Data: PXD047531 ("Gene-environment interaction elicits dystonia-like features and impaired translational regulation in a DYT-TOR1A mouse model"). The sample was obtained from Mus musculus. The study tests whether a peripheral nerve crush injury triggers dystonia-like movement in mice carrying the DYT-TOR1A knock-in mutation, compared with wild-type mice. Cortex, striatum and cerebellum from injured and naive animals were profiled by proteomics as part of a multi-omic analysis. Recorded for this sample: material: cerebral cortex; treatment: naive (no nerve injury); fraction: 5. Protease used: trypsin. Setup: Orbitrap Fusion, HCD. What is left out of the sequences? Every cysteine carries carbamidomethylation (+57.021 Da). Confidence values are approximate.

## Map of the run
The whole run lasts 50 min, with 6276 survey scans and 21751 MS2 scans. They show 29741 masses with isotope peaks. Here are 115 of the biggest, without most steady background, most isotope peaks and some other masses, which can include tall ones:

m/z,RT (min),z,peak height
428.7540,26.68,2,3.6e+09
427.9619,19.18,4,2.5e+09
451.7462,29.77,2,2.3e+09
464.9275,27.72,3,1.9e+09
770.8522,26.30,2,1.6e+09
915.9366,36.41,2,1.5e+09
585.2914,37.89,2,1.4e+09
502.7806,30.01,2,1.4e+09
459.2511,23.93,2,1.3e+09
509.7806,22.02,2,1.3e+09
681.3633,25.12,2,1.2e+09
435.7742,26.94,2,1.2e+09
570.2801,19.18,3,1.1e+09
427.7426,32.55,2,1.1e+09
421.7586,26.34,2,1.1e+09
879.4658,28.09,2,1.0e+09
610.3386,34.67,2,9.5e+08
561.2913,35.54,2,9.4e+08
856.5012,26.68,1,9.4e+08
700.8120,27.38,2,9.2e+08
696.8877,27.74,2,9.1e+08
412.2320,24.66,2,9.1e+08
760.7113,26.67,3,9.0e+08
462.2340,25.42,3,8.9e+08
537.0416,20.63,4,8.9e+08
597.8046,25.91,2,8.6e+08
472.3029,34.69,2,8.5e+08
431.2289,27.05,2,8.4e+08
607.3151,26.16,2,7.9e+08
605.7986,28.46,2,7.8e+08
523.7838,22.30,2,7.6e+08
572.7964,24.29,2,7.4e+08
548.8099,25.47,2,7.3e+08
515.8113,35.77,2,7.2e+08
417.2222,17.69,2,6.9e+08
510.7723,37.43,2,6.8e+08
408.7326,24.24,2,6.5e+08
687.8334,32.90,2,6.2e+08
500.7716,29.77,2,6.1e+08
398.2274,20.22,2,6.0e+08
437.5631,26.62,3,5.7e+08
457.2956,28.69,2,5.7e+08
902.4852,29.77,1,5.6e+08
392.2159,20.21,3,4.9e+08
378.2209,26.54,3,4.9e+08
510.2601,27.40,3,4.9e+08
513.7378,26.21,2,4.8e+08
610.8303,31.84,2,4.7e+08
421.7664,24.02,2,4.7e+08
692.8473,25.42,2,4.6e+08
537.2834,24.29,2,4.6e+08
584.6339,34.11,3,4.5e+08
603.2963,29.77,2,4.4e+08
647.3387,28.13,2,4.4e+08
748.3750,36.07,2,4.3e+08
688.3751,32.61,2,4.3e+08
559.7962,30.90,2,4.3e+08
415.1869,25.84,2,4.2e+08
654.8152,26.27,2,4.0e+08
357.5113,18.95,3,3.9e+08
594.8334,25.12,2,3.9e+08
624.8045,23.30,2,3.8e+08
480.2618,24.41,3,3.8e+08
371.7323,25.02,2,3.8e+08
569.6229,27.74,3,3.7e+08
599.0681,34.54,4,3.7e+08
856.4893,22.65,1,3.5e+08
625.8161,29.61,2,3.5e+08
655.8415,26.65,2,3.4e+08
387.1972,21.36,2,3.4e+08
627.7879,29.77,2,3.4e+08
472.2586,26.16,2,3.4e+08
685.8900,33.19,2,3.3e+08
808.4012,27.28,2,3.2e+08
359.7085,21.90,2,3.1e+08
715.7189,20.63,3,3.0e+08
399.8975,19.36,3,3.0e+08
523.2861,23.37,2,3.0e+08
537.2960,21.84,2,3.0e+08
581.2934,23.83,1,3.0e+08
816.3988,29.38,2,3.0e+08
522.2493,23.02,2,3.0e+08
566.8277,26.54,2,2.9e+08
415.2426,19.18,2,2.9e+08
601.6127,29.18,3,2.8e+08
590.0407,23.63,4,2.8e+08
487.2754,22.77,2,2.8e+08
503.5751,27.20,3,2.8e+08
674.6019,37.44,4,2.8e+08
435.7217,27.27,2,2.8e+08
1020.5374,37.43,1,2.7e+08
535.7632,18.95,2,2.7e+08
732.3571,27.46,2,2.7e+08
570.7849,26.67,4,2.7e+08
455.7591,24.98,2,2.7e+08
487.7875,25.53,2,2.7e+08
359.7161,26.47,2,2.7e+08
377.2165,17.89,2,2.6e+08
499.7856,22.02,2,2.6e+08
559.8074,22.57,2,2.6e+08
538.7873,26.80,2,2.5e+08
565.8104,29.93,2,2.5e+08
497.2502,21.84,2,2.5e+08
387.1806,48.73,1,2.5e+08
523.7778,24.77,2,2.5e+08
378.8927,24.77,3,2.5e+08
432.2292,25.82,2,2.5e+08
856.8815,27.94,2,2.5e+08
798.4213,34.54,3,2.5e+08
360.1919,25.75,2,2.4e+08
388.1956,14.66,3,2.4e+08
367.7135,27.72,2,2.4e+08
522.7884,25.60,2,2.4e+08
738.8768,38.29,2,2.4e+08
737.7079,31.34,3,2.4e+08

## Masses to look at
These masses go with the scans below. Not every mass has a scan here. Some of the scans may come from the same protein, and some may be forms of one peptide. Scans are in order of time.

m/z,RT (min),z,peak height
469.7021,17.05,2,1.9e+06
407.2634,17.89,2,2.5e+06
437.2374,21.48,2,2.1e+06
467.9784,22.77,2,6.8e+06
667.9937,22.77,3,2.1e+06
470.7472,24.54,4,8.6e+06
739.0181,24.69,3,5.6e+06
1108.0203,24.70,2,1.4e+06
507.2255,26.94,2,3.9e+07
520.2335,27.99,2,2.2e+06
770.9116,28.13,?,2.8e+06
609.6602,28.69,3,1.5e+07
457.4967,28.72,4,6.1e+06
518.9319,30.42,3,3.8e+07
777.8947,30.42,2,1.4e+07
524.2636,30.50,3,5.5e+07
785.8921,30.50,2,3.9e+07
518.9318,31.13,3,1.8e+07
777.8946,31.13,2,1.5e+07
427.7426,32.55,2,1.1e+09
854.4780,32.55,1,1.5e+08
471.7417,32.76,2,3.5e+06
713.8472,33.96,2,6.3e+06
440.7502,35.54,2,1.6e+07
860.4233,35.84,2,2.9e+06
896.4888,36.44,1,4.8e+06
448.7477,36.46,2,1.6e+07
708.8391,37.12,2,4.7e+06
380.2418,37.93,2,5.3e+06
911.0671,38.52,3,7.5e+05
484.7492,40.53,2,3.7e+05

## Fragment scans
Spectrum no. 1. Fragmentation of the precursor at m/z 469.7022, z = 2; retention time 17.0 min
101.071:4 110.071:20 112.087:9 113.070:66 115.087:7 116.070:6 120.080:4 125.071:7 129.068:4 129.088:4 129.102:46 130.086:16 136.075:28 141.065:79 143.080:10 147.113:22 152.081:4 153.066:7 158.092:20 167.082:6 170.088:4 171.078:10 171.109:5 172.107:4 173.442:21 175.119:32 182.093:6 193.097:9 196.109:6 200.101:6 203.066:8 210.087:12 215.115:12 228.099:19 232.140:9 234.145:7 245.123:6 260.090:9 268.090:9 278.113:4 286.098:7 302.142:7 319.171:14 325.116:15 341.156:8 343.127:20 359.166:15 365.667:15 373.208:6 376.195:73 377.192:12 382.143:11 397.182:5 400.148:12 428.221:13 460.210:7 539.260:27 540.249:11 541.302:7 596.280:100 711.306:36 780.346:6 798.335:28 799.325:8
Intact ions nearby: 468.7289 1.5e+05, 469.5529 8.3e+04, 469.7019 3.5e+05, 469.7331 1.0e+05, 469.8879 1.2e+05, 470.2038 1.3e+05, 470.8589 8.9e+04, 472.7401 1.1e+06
Sequences that fit:
1. [Delta:H(2)C(2)]-GGSDGYGSGR, 0.90
Peak labels: 175.12 is y1; 232.14 is y2; 319.17 is y3; 376.20 is y4; 539.26 is y5; 596.28 is y6; 711.31 is y7; 798.34 is y8; 141.07 is b2; 228.10 is b3; 343.13 is b4; 400.15 is b5; 158.09 is y1-NH3; 215.12 is y2-NH3; 302.14 is y3-NH3; 359.17 is y4-NH3; 210.09 is b3-H2O; 325.12 is b4-H2O; 382.14 is b5-H2O; 113.07 is a2; 200.10 is a3; 203.07 is internal SD; 260.09 is internal GSD; 278.11 is internal GYG; 112.09 is imm(R-NH3); 136.08 is imm(Y)

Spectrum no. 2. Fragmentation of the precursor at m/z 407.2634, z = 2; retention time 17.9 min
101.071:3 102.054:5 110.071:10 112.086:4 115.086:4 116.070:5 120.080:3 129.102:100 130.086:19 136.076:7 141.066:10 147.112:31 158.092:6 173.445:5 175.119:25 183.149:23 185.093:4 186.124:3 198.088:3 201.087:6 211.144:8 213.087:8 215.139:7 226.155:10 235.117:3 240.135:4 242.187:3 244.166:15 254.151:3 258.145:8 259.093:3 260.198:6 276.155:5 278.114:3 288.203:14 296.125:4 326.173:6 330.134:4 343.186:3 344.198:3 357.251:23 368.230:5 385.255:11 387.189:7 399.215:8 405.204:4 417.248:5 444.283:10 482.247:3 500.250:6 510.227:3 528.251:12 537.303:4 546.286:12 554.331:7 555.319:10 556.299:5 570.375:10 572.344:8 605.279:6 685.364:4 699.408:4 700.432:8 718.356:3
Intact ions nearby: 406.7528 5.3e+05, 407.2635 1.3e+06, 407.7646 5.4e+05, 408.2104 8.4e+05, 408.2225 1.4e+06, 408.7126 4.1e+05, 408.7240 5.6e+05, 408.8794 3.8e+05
Sequences that fit:
1. LKQSPLK, 0.99
Peak labels: 147.11 is y1; 260.20 is y2; 357.25 is y3; 444.28 is y4; 572.34 is y5; 700.43 is y6; 242.19 is b2; 554.33 is b5; 129.10 is y1-H2O; 130.09 is y1-NH3; 555.32 is y5-NH3; 537.30 is b5-NH3; 101.07 is imm(Q)

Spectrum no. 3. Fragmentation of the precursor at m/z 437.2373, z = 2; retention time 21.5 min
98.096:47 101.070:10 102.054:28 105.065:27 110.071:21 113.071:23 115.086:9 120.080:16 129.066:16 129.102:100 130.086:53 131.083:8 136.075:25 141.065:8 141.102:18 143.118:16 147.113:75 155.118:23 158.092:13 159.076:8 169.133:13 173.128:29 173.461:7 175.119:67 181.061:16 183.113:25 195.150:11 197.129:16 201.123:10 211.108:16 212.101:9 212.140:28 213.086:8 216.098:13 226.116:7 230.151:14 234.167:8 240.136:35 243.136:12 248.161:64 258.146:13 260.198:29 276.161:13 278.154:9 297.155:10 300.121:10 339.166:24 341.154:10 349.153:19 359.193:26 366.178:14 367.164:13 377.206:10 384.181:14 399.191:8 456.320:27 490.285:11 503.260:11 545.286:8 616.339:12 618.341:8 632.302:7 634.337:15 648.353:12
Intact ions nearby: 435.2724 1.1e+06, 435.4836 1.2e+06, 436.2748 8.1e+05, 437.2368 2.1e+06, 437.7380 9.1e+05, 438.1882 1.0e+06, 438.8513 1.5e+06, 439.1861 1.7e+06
Sequences that fit:
1. [Delta:H(2)C(2)]-VNGSLETK, 0.90
Peak labels: 147.11 is y1; 248.16 is y2; 377.21 is y3; 490.29 is y4; 634.34 is y6; 240.14 is b2; 297.16 is b3; 384.18 is b4; 129.10 is y1-H2O; 130.09 is y1-NH3; 230.15 is y2-H2O; 359.19 is y3-H2O; 616.34 is y6-H2O; 366.18 is b4-H2O; 367.16 is b4-NH3; 98.10 is a1; 212.14 is a2; 258.15 is internal GSL; 102.05 is imm(E)

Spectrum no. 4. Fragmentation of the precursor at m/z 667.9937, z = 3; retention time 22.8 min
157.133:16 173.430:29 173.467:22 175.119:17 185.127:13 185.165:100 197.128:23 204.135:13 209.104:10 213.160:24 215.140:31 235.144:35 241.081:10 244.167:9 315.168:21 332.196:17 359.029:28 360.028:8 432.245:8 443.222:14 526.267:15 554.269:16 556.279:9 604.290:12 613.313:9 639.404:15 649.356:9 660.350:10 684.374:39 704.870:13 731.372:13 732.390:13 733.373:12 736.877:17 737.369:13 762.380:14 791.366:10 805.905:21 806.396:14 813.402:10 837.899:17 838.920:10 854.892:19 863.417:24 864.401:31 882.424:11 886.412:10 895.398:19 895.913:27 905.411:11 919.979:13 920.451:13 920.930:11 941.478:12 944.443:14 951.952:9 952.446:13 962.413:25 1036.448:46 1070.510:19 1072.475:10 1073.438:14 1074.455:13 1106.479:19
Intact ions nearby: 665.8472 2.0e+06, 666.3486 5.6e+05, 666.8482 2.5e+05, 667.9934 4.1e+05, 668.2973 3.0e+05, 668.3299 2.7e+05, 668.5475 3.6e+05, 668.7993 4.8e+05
Sequences that fit:
1. VLDSDGSDRLHM[Oxidation]SLQQGK, 0.40
Peak labels: 204.14 is y2; 332.20 is y3; 736.88 is y13^2+; 837.90 is y15^2+; 895.40 is y16^2+; 951.95 is y17^2+; 213.16 is b2; 315.17 is y3-NH3; 443.22 is y4-NH3; 704.87 is y13-CH4SO^2+; 805.91 is y15-CH4SO^2+; 863.42 is y16-CH4SO^2+; 886.41 is y16-H2O^2+; 185.17 is a2; 952.45 is y17^2+ M+1

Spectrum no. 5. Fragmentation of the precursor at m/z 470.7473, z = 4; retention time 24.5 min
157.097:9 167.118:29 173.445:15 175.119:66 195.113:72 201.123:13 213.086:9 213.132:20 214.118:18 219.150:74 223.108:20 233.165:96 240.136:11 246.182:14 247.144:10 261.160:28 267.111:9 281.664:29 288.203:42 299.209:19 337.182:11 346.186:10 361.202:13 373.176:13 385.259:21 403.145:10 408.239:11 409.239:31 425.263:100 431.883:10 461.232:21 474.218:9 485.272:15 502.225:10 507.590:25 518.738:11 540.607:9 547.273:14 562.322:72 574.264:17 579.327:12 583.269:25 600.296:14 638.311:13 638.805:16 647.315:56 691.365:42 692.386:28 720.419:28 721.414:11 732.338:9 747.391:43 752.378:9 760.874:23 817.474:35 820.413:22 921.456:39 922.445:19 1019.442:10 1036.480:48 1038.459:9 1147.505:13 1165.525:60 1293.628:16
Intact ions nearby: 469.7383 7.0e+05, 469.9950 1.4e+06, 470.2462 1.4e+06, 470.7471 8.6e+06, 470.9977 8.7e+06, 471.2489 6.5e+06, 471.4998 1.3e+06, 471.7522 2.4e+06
Sequences that fit:
1. LFVGGIKEDTEEHHLR, 0.70
2. IFVGGIKEDTEEHHLR, 0.25
These differ only by I and L, which have the same mass.
Peak labels for the leading candidate: 175.12 is y1; 288.20 is y2; 425.26 is y3; 213.13 is y3^2+; 562.32 is y4; 281.66 is y4^2+; 691.37 is y5; 346.19 is y5^2+; 820.41 is y6; 921.46 is y7; 461.23 is y7^2+; 1036.48 is y8; 518.74 is y8^2+; 1165.53 is y9; 583.27 is y9^2+; 1293.63 is y10; 647.32 is y10^2+; 431.88 is y10^3+; 760.87 is y13^2+; 507.59 is y13^3+; 540.61 is y14^3+; 261.16 is b2; 408.24 is y3-NH3; 337.18 is y5-H2O^2+; 1019.44 is y8-NH3; 1147.51 is y9-H2O; 574.26 is y9-H2O^2+; 638.31 is y10-H2O^2+; 638.81 is y10-NH3^2+; 233.17 is a2; 157.10 is internal VG; 214.12 is internal VGG; 219.15 is internal FV-CO; 247.14 is internal FV; 267.11 is internal EH; 299.21 is internal GIK; 474.22 is internal KEDT

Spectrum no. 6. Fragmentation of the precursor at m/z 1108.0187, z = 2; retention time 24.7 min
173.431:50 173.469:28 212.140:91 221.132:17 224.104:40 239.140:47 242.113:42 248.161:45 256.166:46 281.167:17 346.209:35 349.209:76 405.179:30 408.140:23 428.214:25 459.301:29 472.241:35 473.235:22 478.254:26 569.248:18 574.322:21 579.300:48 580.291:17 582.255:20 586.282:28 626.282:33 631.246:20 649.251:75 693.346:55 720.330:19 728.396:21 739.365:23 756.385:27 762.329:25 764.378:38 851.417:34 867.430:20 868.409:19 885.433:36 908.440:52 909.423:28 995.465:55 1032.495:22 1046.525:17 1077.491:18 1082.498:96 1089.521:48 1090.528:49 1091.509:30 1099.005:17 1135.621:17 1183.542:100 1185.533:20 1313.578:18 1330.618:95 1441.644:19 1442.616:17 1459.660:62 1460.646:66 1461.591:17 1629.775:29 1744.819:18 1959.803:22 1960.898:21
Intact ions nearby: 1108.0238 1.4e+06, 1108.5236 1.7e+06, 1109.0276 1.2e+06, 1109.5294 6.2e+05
Sequences that fit:
1. [Delta:H(2)C(2)]-TKSENGLEFTSSGSANTETTK, 0.80
Peak labels: 248.16 is y2; 349.21 is y3; 478.25 is y4; 579.30 is y5; 693.35 is y6; 764.38 is y7; 851.42 is y8; 908.44 is y9; 995.47 is y10; 1082.50 is y11; 1183.54 is y12; 1330.62 is y13; 1459.66 is y14; 1629.78 is y16; 256.17 is b2; 472.24 is b4; 586.28 is b5; 756.39 is b7; 885.43 is b8; 1032.50 is b9; 1313.58 is y13-NH3; 1441.64 is y14-H2O; 1442.62 is y14-NH3; 239.14 is b2-NH3; 626.28 is b6-NH3; 739.37 is b7-NH3; 867.43 is b8-H2O; 868.41 is b8-NH3; 728.40 is a7; 1099.01 is precursor-H2O^2+

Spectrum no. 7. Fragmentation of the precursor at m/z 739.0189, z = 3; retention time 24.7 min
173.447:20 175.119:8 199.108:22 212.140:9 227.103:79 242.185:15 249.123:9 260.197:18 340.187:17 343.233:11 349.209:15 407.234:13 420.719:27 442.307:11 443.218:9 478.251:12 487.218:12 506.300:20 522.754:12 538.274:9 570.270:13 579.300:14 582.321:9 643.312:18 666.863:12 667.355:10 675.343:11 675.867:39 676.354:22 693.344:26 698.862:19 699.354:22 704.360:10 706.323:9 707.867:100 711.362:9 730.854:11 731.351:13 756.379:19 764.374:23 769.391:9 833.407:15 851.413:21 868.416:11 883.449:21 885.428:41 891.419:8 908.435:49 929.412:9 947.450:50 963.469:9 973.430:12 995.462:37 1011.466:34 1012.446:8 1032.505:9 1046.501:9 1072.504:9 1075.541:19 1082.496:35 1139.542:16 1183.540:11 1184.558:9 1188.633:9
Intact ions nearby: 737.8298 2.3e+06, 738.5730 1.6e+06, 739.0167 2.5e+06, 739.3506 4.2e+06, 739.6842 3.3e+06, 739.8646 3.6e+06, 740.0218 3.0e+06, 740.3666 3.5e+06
Sequences that fit:
1. [Delta:H(2)C(2)]-TKSENGLEFTSSGSANTETTK, 0.60
Peak labels: 349.21 is y3; 478.25 is y4; 579.30 is y5; 693.34 is y6; 764.37 is y7; 851.41 is y8; 908.44 is y9; 995.46 is y10; 1082.50 is y11; 1183.54 is y12; 643.31 is b6; 756.38 is b7; 885.43 is b8; 443.22 is b8^2+; 1032.51 is b9; 675.34 is y6-H2O; 833.41 is y8-H2O; 891.42 is y9-NH3; 868.42 is b8-NH3

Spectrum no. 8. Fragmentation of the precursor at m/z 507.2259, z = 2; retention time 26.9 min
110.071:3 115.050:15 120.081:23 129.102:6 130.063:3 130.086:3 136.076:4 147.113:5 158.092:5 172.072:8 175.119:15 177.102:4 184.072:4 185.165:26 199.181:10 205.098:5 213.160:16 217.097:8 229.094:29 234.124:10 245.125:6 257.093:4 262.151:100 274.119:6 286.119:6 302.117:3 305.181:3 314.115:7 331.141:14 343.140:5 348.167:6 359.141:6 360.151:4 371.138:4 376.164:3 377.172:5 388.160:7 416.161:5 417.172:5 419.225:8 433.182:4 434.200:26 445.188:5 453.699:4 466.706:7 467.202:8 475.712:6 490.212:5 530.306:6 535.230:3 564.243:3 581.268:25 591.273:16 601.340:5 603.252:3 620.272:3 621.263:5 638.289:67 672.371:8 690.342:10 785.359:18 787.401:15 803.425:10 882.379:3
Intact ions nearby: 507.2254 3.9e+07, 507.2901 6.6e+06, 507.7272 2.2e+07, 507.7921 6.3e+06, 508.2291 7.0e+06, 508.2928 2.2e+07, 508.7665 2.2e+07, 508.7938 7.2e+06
Sequences that fit:
1. GGNFGFGDSR, 0.99
Peak labels: 175.12 is y1; 262.15 is y2; 434.20 is y4; 581.27 is y5; 638.29 is y6; 785.36 is y7; 115.05 is b2; 229.09 is b3; 376.16 is b4; 433.18 is b5; 158.09 is y1-NH3; 245.13 is y2-NH3; 360.15 is y3-NH3; 417.17 is y4-NH3; 564.24 is y5-NH3; 620.27 is y6-H2O; 621.26 is y6-NH3; 882.38 is y8-NH3; 416.16 is b5-NH3; 348.17 is a4; 172.07 is internal GN; 177.10 is internal FG-CO; 205.10 is internal FG; 120.08 is imm(F)

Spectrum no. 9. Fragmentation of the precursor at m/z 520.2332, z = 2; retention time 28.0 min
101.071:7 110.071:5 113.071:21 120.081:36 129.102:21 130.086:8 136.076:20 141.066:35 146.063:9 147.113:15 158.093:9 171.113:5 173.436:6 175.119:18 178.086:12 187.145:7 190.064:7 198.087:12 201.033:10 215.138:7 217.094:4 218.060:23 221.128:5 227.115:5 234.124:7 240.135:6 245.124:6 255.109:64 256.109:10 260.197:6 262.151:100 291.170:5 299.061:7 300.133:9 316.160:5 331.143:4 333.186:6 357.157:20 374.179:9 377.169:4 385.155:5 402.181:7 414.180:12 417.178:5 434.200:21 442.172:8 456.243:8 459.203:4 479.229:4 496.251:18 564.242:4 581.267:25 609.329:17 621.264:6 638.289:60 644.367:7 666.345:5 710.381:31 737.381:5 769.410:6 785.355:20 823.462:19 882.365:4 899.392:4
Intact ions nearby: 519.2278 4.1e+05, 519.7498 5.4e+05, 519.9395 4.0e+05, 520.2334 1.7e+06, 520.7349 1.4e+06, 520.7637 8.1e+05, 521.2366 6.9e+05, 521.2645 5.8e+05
Compared with scan 8, this peptide measures about 26.01 Da heavier. Shared peaks include that scan's y1, y2, y4, y5, y6 and y7. Shifted by that mass: that scan's b2 to 141.07, b3 to 255.11, b4 to 402.18, b5 to 459.20.
Sequences that fit:
1. [Delta:H(2)C(2)]-GGNFGFGDSR, 0.90
Peak labels: 175.12 is y1; 262.15 is y2; 434.20 is y4; 581.27 is y5; 638.29 is y6; 785.36 is y7; 899.39 is y8; 141.07 is b2; 255.11 is b3; 402.18 is b4; 459.20 is b5; 158.09 is y1-NH3; 245.12 is y2-NH3; 417.18 is y4-NH3; 564.24 is y5-NH3; 621.26 is y6-NH3; 882.37 is y8-NH3; 385.16 is b4-NH3; 442.17 is b5-NH3; 113.07 is a2; 227.12 is a3; 374.18 is a4; 120.08 is imm(F)

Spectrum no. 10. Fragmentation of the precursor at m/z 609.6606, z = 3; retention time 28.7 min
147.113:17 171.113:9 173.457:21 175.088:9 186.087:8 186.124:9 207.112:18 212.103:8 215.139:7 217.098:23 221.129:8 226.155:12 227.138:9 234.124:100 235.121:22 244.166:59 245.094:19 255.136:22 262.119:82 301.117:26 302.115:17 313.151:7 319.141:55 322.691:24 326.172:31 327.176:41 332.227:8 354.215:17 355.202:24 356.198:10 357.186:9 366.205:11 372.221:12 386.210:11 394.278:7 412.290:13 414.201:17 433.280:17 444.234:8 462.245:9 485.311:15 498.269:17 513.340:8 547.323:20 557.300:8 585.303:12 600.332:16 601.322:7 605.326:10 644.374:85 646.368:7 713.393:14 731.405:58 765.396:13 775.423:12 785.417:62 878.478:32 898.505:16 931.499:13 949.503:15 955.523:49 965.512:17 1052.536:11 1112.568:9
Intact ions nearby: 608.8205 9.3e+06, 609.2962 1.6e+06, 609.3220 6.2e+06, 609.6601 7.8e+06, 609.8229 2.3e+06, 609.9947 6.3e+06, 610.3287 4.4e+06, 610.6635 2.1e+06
Sequences that fit:
1. GLKLTFDSSFSPNTGKK, 0.99
Peak labels: 147.11 is y1; 332.23 is y3; 433.28 is y4; 547.32 is y5; 644.37 is y6; 322.69 is y6^2+; 731.41 is y7; 366.21 is y7^2+; 878.48 is y8; 965.51 is y9; 1052.54 is y10; 171.11 is b2; 412.29 is b4; 513.34 is b5; 775.42 is b7; 949.50 is b9; 713.39 is y7-H2O; 394.28 is b4-H2O; 931.50 is b9-H2O; 313.15 is internal PNT; 498.27 is internal PNTGK

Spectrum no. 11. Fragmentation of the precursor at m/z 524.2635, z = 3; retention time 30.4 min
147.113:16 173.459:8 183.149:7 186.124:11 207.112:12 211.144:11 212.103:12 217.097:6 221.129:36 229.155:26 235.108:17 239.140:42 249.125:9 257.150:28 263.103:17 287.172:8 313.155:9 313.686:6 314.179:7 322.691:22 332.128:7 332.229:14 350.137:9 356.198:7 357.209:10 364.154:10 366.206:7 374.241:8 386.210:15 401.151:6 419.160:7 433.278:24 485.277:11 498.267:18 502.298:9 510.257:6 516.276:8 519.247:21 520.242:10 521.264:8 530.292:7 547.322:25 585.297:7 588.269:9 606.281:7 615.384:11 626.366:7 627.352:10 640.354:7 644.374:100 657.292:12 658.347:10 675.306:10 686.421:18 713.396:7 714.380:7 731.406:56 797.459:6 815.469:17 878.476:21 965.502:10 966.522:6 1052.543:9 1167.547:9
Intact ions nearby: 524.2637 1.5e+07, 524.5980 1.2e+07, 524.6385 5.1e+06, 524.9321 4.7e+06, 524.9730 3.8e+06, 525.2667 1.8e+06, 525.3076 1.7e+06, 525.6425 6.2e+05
Against scan 10, the neutral mass is about 256.19 Da lighter. The peaks in common include that scan's y5, y6, y6^2+, y7, y7^2+, y8, y9 and y10. Moved by the same mass: that scan's b5 to 257.15 (b2 here).
Sequences that fit:
1. [Acetyl]-LTFDSSFSPNTGKK, 0.90
Peak labels: 147.11 is y1; 332.23 is y3; 433.28 is y4; 547.32 is y5; 644.37 is y6; 322.69 is y6^2+; 731.41 is y7; 366.21 is y7^2+; 878.48 is y8; 965.50 is y9; 1052.54 is y10; 257.15 is b2; 519.25 is b4; 606.28 is b5; 530.29 is y5-NH3; 626.37 is y6-H2O; 627.35 is y6-NH3; 313.69 is y6-H2O^2+; 314.18 is y6-NH3^2+; 713.40 is y7-H2O; 714.38 is y7-NH3; 239.14 is b2-H2O; 386.21 is b3-H2O; 588.27 is b5-H2O; 675.31 is b6-H2O; 229.16 is a2; 186.12 is internal GK; 207.11 is internal SF-CO; 212.10 is internal PN; 217.10 is internal SF-H2O; 221.13 is internal TF-CO; 235.11 is internal SF; 249.13 is internal TF; 263.10 is internal FD; 287.17 is internal TGK; 350.14 is internal FDS; 364.15 is internal TFD; 498.27 is internal PNTGK

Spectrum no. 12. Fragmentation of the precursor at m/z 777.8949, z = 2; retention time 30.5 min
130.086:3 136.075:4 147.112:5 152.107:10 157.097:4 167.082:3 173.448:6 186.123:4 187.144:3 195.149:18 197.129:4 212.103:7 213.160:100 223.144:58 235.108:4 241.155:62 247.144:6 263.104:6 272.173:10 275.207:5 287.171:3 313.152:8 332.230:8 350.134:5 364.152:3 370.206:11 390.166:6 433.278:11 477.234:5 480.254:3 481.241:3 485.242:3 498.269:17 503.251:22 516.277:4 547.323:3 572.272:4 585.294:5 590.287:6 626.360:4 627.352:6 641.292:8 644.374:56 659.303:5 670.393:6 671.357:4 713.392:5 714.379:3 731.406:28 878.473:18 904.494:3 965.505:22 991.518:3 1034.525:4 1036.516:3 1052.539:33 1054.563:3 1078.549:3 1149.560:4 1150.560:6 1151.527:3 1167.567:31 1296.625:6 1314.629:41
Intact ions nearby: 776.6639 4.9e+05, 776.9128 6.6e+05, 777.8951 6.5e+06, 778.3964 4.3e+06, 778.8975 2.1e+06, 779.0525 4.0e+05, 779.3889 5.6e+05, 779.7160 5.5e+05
Relative to scan 11, the neutral mass is about 15.99 Da lighter. Shared peaks include scan 11's y3, y4, y5, y6, y7, y8, y9 and y10. Moved by the same mass: scan 11's b2 to 241.16, b4 to 503.25, b5 to 590.29.
Sequences that fit:
1. [Delta:H(2)C(2)]-LTFDSSFSPNTGKK, 0.90
Peak labels: 147.11 is y1; 275.21 is y2; 332.23 is y3; 433.28 is y4; 547.32 is y5; 644.37 is y6; 731.41 is y7; 878.47 is y8; 965.51 is y9; 1052.54 is y10; 1167.57 is y11; 1314.63 is y12; 241.16 is b2; 503.25 is b4; 590.29 is b5; 130.09 is y1-NH3; 626.36 is y6-H2O; 627.35 is y6-NH3; 713.39 is y7-H2O; 714.38 is y7-NH3; 1034.53 is y10-H2O; 1149.56 is y11-H2O; 1296.63 is y12-H2O; 223.14 is b2-H2O; 485.24 is b4-H2O; 572.27 is b5-H2O; 659.30 is b6-H2O; 213.16 is a2; 186.12 is internal GK; 212.10 is internal PN; 235.11 is internal SF; 263.10 is internal FD; 287.17 is internal TGK; 313.15 is internal PNT; 350.13 is internal FDS; 364.15 is internal TFD; 498.27 is internal PNTGK; 1150.56 is y11-H2O M+1

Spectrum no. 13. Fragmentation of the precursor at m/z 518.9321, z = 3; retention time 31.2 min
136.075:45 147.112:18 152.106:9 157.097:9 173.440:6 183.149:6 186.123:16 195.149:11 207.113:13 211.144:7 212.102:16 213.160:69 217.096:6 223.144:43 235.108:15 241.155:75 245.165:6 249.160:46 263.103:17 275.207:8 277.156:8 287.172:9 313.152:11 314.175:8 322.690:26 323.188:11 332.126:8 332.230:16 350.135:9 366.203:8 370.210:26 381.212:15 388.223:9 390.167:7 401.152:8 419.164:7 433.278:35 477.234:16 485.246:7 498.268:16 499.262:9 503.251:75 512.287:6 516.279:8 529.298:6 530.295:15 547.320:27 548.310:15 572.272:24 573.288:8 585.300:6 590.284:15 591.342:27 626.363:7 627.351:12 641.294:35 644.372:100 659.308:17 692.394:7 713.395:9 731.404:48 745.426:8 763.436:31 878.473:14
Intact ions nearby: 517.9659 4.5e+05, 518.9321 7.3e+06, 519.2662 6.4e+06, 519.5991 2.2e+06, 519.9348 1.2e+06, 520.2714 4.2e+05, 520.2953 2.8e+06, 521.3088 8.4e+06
The same neutral mass as scan 12, at another charge. Recurring here: that scan's y1, y2, y3, y4, y5, y6, y7 and y8.
Sequences that fit:
1. [Delta:H(2)C(2)]-LTFDSSFSPNTGKK, 0.90
Peak labels: 147.11 is y1; 275.21 is y2; 332.23 is y3; 433.28 is y4; 547.32 is y5; 644.37 is y6; 322.69 is y6^2+; 731.40 is y7; 366.20 is y7^2+; 878.47 is y8; 241.16 is b2; 388.22 is b3; 503.25 is b4; 590.28 is b5; 530.30 is y5-NH3; 626.36 is y6-H2O; 627.35 is y6-NH3; 314.18 is y6-NH3^2+; 713.40 is y7-H2O; 223.14 is b2-H2O; 370.21 is b3-H2O; 572.27 is b5-H2O; 659.31 is b6-H2O; 213.16 is a2; 186.12 is internal GK; 207.11 is internal SF-CO; 212.10 is internal PN; 217.10 is internal SF-H2O; 235.11 is internal SF; 263.10 is internal FD; 287.17 is internal TGK; 313.15 is internal PNT; 332.13 is internal FDS-H2O; 350.14 is internal FDS; 498.27 is internal PNTGK

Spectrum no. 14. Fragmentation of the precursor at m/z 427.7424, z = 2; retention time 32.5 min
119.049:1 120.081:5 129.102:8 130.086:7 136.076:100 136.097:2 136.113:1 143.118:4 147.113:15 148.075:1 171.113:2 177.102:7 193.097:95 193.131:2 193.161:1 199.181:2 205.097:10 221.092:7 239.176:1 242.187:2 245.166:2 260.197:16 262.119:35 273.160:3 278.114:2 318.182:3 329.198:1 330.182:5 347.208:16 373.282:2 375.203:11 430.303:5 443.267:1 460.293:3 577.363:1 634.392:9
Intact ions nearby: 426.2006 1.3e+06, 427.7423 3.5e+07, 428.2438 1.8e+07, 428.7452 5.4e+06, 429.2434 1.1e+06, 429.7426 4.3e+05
Sequences that fit:
1. GYGFGLIK, 0.99
Peak labels: 147.11 is y1; 260.20 is y2; 373.28 is y3; 430.30 is y4; 634.39 is y6; 221.09 is b2; 278.11 is b3; 129.10 is y1-H2O; 130.09 is y1-NH3; 242.19 is y2-H2O; 193.10 is a2; 143.12 is internal GL-CO; 171.11 is internal GL; 177.10 is internal GF-CO; 205.10 is internal GF; 262.12 is internal GFG; 318.18 is internal FGL; 375.20 is internal GFGL; 120.08 is imm(F); 136.08 is imm(Y)

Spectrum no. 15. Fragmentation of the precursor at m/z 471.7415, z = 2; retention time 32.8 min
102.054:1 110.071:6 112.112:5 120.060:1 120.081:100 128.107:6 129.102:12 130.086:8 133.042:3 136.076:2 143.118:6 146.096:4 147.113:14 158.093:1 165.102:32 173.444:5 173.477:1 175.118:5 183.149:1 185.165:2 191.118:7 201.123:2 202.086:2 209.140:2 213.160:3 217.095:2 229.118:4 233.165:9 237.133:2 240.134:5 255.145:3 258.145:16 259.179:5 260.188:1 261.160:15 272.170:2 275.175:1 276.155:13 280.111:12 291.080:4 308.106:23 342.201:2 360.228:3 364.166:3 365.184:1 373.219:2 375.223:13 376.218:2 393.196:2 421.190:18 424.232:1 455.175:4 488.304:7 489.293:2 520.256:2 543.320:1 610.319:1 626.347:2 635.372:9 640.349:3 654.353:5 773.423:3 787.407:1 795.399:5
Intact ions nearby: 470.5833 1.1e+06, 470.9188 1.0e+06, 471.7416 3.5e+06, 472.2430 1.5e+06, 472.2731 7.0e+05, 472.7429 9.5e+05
Sequences that fit:
1. FCFLVEK, 0.99
Peak labels: 147.11 is y1; 276.16 is y2; 375.22 is y3; 488.30 is y4; 635.37 is y5; 795.40 is y6; 308.11 is b2; 455.18 is b3; 129.10 is y1-H2O; 130.09 is y1-NH3; 258.15 is y2-H2O; 280.11 is a2; 185.17 is internal LV-CO; 201.12 is internal VE-CO; 213.16 is internal LV; 229.12 is internal VE; 233.17 is internal FL-CO; 261.16 is internal FL; 342.20 is internal LVE; 360.23 is internal FLV; 421.19 is internal CFL; 520.26 is internal CFLV; 102.05 is imm(E); 120.08 is imm(F); 133.04 is imm(C(cam))

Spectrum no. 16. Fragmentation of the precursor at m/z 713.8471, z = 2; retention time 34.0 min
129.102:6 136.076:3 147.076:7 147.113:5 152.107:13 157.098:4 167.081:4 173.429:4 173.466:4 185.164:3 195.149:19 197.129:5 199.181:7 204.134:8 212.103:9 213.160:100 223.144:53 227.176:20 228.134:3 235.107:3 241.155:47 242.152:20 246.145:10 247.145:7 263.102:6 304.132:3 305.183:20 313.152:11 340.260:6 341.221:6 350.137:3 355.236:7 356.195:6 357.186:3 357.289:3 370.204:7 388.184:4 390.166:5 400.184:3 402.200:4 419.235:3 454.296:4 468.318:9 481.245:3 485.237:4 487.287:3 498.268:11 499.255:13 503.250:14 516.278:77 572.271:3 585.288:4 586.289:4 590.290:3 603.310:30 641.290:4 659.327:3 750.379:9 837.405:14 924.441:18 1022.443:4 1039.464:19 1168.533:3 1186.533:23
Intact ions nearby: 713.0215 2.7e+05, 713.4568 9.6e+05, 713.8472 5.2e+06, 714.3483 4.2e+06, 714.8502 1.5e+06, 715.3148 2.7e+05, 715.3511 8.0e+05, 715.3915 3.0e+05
Against scan 13, the neutral mass is about 128.09 Da lighter. The peaks in common include that scan's b2, b4 and y1. Moved by the same mass: that scan's y3 to 204.13 (y2 here), y4 to 305.18 (y3 here), y6 to 516.28 (y5 here), y7 to 603.31 (y6 here), y8 to 750.38 (y7 here).
Sequences that fit:
1. [Delta:H(2)C(2)]-LTFDSSFSPNTGK, 0.90
Peak labels: 147.11 is y1; 204.13 is y2; 305.18 is y3; 516.28 is y5; 603.31 is y6; 750.38 is y7; 837.41 is y8; 924.44 is y9; 1039.46 is y10; 1186.53 is y11; 241.16 is b2; 503.25 is b4; 129.10 is y1-H2O; 402.20 is y4-NH3; 498.27 is y5-H2O; 499.26 is y5-NH3; 586.29 is y6-NH3; 1022.44 is y10-NH3; 1168.53 is y11-H2O; 223.14 is b2-H2O; 485.24 is b4-H2O; 572.27 is b5-H2O; 213.16 is a2; 212.10 is internal PN; 235.11 is internal SF; 263.10 is internal FD; 313.15 is internal PNT; 350.14 is internal FDS; 400.18 is internal SPNT

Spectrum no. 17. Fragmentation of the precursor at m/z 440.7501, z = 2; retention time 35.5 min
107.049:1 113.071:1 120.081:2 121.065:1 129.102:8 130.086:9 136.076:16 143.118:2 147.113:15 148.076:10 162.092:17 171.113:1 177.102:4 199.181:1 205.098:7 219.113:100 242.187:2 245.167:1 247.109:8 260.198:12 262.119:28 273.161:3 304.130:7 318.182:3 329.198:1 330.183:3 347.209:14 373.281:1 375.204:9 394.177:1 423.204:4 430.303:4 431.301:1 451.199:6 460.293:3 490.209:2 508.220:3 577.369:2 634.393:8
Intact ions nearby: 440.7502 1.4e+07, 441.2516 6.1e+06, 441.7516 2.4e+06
Compared with scan 14, this peptide measures about 26.02 Da heavier. The peaks in common include that scan's y1, y2, y3, y4 and y6. Shifted by that mass: scan 14's b2 to 247.11, b3 to 304.13.
Sequences that fit:
1. [Delta:H(2)C(2)]-GYGFGLIK, 0.90
Peak labels: 147.11 is y1; 260.20 is y2; 373.28 is y3; 430.30 is y4; 577.37 is y5; 634.39 is y6; 247.11 is b2; 304.13 is b3; 451.20 is b4; 508.22 is b5; 129.10 is y1-H2O; 130.09 is y1-NH3; 242.19 is y2-H2O; 490.21 is b5-H2O; 219.11 is a2; 423.20 is a4; 143.12 is internal GL-CO; 171.11 is internal GL; 177.10 is internal GF-CO; 205.10 is internal GF; 262.12 is internal GFG; 318.18 is internal FGL; 375.20 is internal GFGL; 120.08 is imm(F); 136.08 is imm(Y)

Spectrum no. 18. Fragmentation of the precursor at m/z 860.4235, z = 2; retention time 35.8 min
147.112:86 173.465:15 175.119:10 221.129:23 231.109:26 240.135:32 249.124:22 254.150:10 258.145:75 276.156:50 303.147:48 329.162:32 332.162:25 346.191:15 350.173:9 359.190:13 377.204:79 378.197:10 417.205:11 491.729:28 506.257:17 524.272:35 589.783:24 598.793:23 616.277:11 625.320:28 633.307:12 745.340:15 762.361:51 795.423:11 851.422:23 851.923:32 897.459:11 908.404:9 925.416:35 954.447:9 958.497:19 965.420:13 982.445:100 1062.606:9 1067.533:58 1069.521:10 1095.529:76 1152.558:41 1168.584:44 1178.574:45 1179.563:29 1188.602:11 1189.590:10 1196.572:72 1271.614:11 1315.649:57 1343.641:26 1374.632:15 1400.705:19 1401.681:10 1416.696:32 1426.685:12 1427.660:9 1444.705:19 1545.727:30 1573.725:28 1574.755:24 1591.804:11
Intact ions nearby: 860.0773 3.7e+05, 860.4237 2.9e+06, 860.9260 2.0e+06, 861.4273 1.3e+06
Sequences that fit:
1. [Delta:H(2)C(2)]-YRWTEYGLTFTEK, 0.70
Peak labels: 147.11 is y1; 276.16 is y2; 377.20 is y3; 524.27 is y4; 625.32 is y5; 795.42 is y7; 958.50 is y8; 1188.60 is y10; 1374.63 is y11; 346.19 is b2; 633.31 is b4; 762.36 is b5; 925.42 is b6; 982.45 is b7; 491.73 is b7^2+; 1095.53 is b8; 1196.57 is b9; 598.79 is b9^2+; 1343.64 is b10; 1444.71 is b11; 1573.73 is b12; 258.15 is y2-H2O; 359.19 is y3-H2O; 506.26 is y4-H2O; 1069.52 is y9-H2O; 329.16 is b2-NH3; 616.28 is b4-NH3; 745.34 is b5-NH3; 908.40 is b6-NH3; 965.42 is b7-NH3; 1178.57 is b9-H2O; 1179.56 is b9-NH3; 589.78 is b9-H2O^2+; 1426.69 is b11-H2O; 1427.66 is b11-NH3; 954.45 is a7; 1067.53 is a8; 1168.58 is a9; 1315.65 is a10; 1416.70 is a11; 851.42 is precursor-H2O^2+; 851.92 is precursor-NH3^2+; 221.13 is internal TF-CO; 249.12 is internal TF; 332.16 is internal TFT-H2O; 350.17 is internal TFT

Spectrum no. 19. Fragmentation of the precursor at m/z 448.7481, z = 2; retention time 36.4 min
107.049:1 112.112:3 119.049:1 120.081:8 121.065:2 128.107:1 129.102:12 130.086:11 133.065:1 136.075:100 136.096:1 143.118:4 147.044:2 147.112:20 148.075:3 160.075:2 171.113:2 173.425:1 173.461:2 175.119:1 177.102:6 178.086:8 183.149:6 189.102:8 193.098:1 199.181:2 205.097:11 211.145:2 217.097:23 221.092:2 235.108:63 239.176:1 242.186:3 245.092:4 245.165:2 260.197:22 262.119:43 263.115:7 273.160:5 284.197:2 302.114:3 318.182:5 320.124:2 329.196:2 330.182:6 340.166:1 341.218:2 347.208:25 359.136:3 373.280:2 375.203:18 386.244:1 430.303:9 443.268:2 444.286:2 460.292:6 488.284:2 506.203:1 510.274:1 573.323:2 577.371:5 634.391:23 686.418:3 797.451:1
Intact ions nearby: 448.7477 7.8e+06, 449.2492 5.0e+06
Relative to scan 14, the neutral mass is about 42.01 Da heavier. Shared peaks include that scan's y1, y2, y3, y4 and y6. Shifted by that mass: scan 14's b3 to 320.12.
Sequences that fit:
1. [Acetyl]-GYGFGLIK, 0.90
Peak labels: 147.11 is y1; 260.20 is y2; 373.28 is y3; 430.30 is y4; 577.37 is y5; 634.39 is y6; 797.45 is y7; 320.12 is b3; 129.10 is y1-H2O; 130.09 is y1-NH3; 242.19 is y2-H2O; 245.09 is b2-H2O; 302.11 is b3-H2O; 506.20 is b5-H2O; 235.11 is a2; 143.12 is internal GL-CO; 171.11 is internal GL; 177.10 is internal GF-CO; 193.10 is internal YG-CO; 205.10 is internal GF; 221.09 is internal YG; 262.12 is internal GFG; 284.20 is internal GLI; 318.18 is internal FGL; 375.20 is internal GFGL; 120.08 is imm(F); 136.08 is imm(Y)

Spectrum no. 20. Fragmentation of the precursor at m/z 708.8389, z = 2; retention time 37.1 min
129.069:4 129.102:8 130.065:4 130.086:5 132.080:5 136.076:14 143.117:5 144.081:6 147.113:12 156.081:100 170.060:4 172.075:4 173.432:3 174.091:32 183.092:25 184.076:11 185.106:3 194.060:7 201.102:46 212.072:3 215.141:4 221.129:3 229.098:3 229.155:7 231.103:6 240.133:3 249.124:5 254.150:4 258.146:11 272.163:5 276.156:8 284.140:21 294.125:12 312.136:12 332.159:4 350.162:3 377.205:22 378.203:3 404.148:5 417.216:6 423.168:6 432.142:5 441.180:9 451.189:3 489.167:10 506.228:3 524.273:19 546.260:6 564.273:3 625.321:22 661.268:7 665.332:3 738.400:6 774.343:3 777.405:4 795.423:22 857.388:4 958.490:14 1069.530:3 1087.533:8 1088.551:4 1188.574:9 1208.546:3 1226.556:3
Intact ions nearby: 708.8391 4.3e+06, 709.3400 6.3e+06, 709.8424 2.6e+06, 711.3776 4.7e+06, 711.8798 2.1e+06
Sequences that fit:
1. [Acetyl]-WTEYGLTFTEK, 0.90
Peak labels: 147.11 is y1; 276.16 is y2; 377.21 is y3; 524.27 is y4; 625.32 is y5; 738.40 is y6; 795.42 is y7; 958.49 is y8; 1087.53 is y9; 1188.57 is y10; 229.10 is b1; 129.10 is y1-H2O; 130.09 is y1-NH3; 258.15 is y2-H2O; 777.41 is y7-H2O; 1069.53 is y9-H2O; 312.14 is b2-H2O; 441.18 is b3-H2O; 661.27 is b5-H2O; 774.34 is b6-H2O; 201.10 is a1; 215.14 is internal LT; 221.13 is internal TF-CO; 249.12 is internal TF; 254.15 is internal GLT-H2O; 272.16 is internal GLT; 136.08 is imm(Y)

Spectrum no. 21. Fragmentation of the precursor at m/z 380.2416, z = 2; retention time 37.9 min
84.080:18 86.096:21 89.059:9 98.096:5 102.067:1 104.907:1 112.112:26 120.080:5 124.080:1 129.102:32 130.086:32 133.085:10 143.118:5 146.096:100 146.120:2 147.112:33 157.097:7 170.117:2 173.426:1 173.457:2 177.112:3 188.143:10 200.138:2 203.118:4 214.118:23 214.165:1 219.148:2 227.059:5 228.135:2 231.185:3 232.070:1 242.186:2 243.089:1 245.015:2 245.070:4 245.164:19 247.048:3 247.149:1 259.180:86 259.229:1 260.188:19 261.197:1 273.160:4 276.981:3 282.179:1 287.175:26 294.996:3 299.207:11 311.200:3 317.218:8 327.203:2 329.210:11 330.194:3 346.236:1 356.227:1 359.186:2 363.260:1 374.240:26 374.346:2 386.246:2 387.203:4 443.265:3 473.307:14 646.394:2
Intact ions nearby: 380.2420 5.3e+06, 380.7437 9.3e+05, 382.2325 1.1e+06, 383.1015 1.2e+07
Sequences that fit:
1. [Delta:H(2)C(2)]-LFVGGIK, 0.45
2. [Delta:H(2)C(2)]-LFVGGLK, 0.45
These differ only by I and L, which have the same mass.
Peak labels for the leading candidate: 147.11 is y1; 317.22 is y3; 374.24 is y4; 473.31 is y5; 287.18 is b2; 386.25 is b3; 443.27 is b4; 129.10 is y1-H2O; 130.09 is y1-NH3; 242.19 is y2-H2O; 299.21 is y3-H2O; 356.23 is y4-H2O; 112.11 is a1; 259.18 is a2; 157.10 is internal VG; 214.12 is internal VGG; 228.14 is internal GGI; 327.20 is internal VGGI; 84.08 is imm(K-NH3); 86.10 is imm(L/I); 120.08 is imm(F)

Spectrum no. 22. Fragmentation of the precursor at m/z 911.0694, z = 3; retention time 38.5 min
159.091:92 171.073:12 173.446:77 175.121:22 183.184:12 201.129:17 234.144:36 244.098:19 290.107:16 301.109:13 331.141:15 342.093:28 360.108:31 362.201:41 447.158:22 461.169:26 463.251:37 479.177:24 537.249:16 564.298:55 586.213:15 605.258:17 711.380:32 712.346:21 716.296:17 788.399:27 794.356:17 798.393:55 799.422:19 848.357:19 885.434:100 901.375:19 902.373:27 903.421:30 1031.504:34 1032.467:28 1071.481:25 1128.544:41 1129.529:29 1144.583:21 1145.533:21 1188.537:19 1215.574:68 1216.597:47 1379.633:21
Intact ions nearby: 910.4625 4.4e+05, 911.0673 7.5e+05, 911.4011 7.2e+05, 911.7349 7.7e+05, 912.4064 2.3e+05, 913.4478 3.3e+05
Sequences that fit:
1. EDDFLNNAM[Oxidation]SSLYSGWSSFTTGASK, 0.90
Peak labels: 234.14 is y2; 362.20 is y4; 463.25 is y5; 564.30 is y6; 711.38 is y7; 798.39 is y8; 885.43 is y9; 1128.54 is y11; 1215.57 is y12; 360.11 is b3; 848.36 is b7; 342.09 is b3-H2O; 716.30 is b6-H2O; 901.38 is b8-H2O; 331.14 is internal SGW; 159.09 is imm(W)

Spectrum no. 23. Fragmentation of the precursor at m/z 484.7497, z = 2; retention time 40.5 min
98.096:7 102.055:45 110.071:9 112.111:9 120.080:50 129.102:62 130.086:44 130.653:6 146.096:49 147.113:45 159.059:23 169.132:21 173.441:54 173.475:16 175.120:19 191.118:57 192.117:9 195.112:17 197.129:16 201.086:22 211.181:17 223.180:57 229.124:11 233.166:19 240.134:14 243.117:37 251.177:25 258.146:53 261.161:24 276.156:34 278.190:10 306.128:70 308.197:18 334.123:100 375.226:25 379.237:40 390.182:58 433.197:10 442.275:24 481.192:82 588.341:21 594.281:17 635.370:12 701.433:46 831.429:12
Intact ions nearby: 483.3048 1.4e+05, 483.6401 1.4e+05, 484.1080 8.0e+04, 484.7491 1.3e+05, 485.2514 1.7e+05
Relative to scan 15, the neutral mass is about 26.02 Da heavier. Recurring here: that scan's y1, y2, y3 and y5. Shifted by that mass: scan 15's b2 to 334.12, b3 to 481.19.
Sequences that fit:
1. [Delta:H(2)C(2)]-FCFLVEK, 0.90
Peak labels: 147.11 is y1; 276.16 is y2; 375.23 is y3; 635.37 is y5; 334.12 is b2; 481.19 is b3; 594.28 is b4; 129.10 is y1-H2O; 130.09 is y1-NH3; 258.15 is y2-H2O; 146.10 is a1; 306.13 is a2; 233.17 is internal FL-CO; 261.16 is internal FL; 102.06 is imm(E); 120.08 is imm(F)

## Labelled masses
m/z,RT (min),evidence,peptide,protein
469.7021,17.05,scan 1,[Delta:H(2)C(2)]-GGSDGYGSGR,Hnrnpa2b1
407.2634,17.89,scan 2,LKQSPLK,Lhpp
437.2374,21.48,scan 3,[Delta:H(2)C(2)]-VNGSLETK,Vdac1
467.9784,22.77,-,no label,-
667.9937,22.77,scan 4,VLDSDGSDRLHM[Oxidation]SLQQGK (only a guess),"Baiap2, if the peptide is right"
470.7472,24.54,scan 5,LFVGGIKEDTEEHHLR (I or L uncertain),Hnrnpa2b1 (or a close relative)
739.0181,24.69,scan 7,[Delta:H(2)C(2)]-TKSENGLEFTSSGSANTETTK (uncertain),"Vdac1, if the peptide is right"
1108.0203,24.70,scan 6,[Delta:H(2)C(2)]-TKSENGLEFTSSGSANTETTK (uncertain),"Vdac1, if the peptide is right"
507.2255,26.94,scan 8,GGNFGFGDSR,Hnrnpa2b1
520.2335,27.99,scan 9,[Delta:H(2)C(2)]-GGNFGFGDSR,Hnrnpa2b1
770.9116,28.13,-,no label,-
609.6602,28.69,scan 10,GLKLTFDSSFSPNTGKK,Vdac1
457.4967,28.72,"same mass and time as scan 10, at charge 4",GLKLTFDSSFSPNTGKK,Vdac1
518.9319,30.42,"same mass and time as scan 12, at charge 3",[Delta:H(2)C(2)]-LTFDSSFSPNTGKK,Vdac1
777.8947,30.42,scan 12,[Delta:H(2)C(2)]-LTFDSSFSPNTGKK,Vdac1
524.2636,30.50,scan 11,[Acetyl]-LTFDSSFSPNTGKK,Vdac1
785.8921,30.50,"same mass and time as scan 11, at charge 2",[Acetyl]-LTFDSSFSPNTGKK,Vdac1
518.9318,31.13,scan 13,[Delta:H(2)C(2)]-LTFDSSFSPNTGKK,Vdac1
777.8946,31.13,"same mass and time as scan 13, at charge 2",[Delta:H(2)C(2)]-LTFDSSFSPNTGKK,Vdac1
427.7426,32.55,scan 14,GYGFGLIK,Vdac1
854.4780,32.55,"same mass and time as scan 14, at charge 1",GYGFGLIK,Vdac1
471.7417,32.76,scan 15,FCFLVEK,Baiap2
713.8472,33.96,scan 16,[Delta:H(2)C(2)]-LTFDSSFSPNTGK,Vdac1
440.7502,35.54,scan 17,[Delta:H(2)C(2)]-GYGFGLIK,Vdac1
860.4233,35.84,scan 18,[Delta:H(2)C(2)]-YRWTEYGLTFTEK (uncertain),"Vdac1, if the peptide is right"
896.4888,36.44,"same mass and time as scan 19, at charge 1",[Acetyl]-GYGFGLIK,Vdac1
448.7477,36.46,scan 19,[Acetyl]-GYGFGLIK,Vdac1
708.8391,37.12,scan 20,[Acetyl]-WTEYGLTFTEK,Vdac1
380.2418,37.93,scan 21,[Delta:H(2)C(2)]-LFVGGIK (I or L uncertain),Hnrnpa2b1 (or a close relative)
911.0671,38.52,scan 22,EDDFLNNAM[Oxidation]SSLYSGWSSFTTGASK,Arfgap1
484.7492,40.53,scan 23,[Delta:H(2)C(2)]-FCFLVEK,Baiap2

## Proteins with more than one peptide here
- Scans 1, 5, 8, 9 and 21: 4 peptides of Heterogeneous nuclear ribonucleoproteins A2/B1 (Hnrnpa2b1, O88569). These scans cover residues 114-129, 204-213 and 229-238 of its 353 residues. 2 of the peptides could also come from a close relative.
- Scans 3, 10, 11, 12, 13, 14, 16, 17, 19 and 20: 6 peptides of Non-selective voltage-gated ion channel VDAC1 (Vdac1, Q60932). These scans cover residues 34-41, 67-74, 77-87 and 107-123 of its 296 residues. Scans 6, 7 and 18 may belong here too.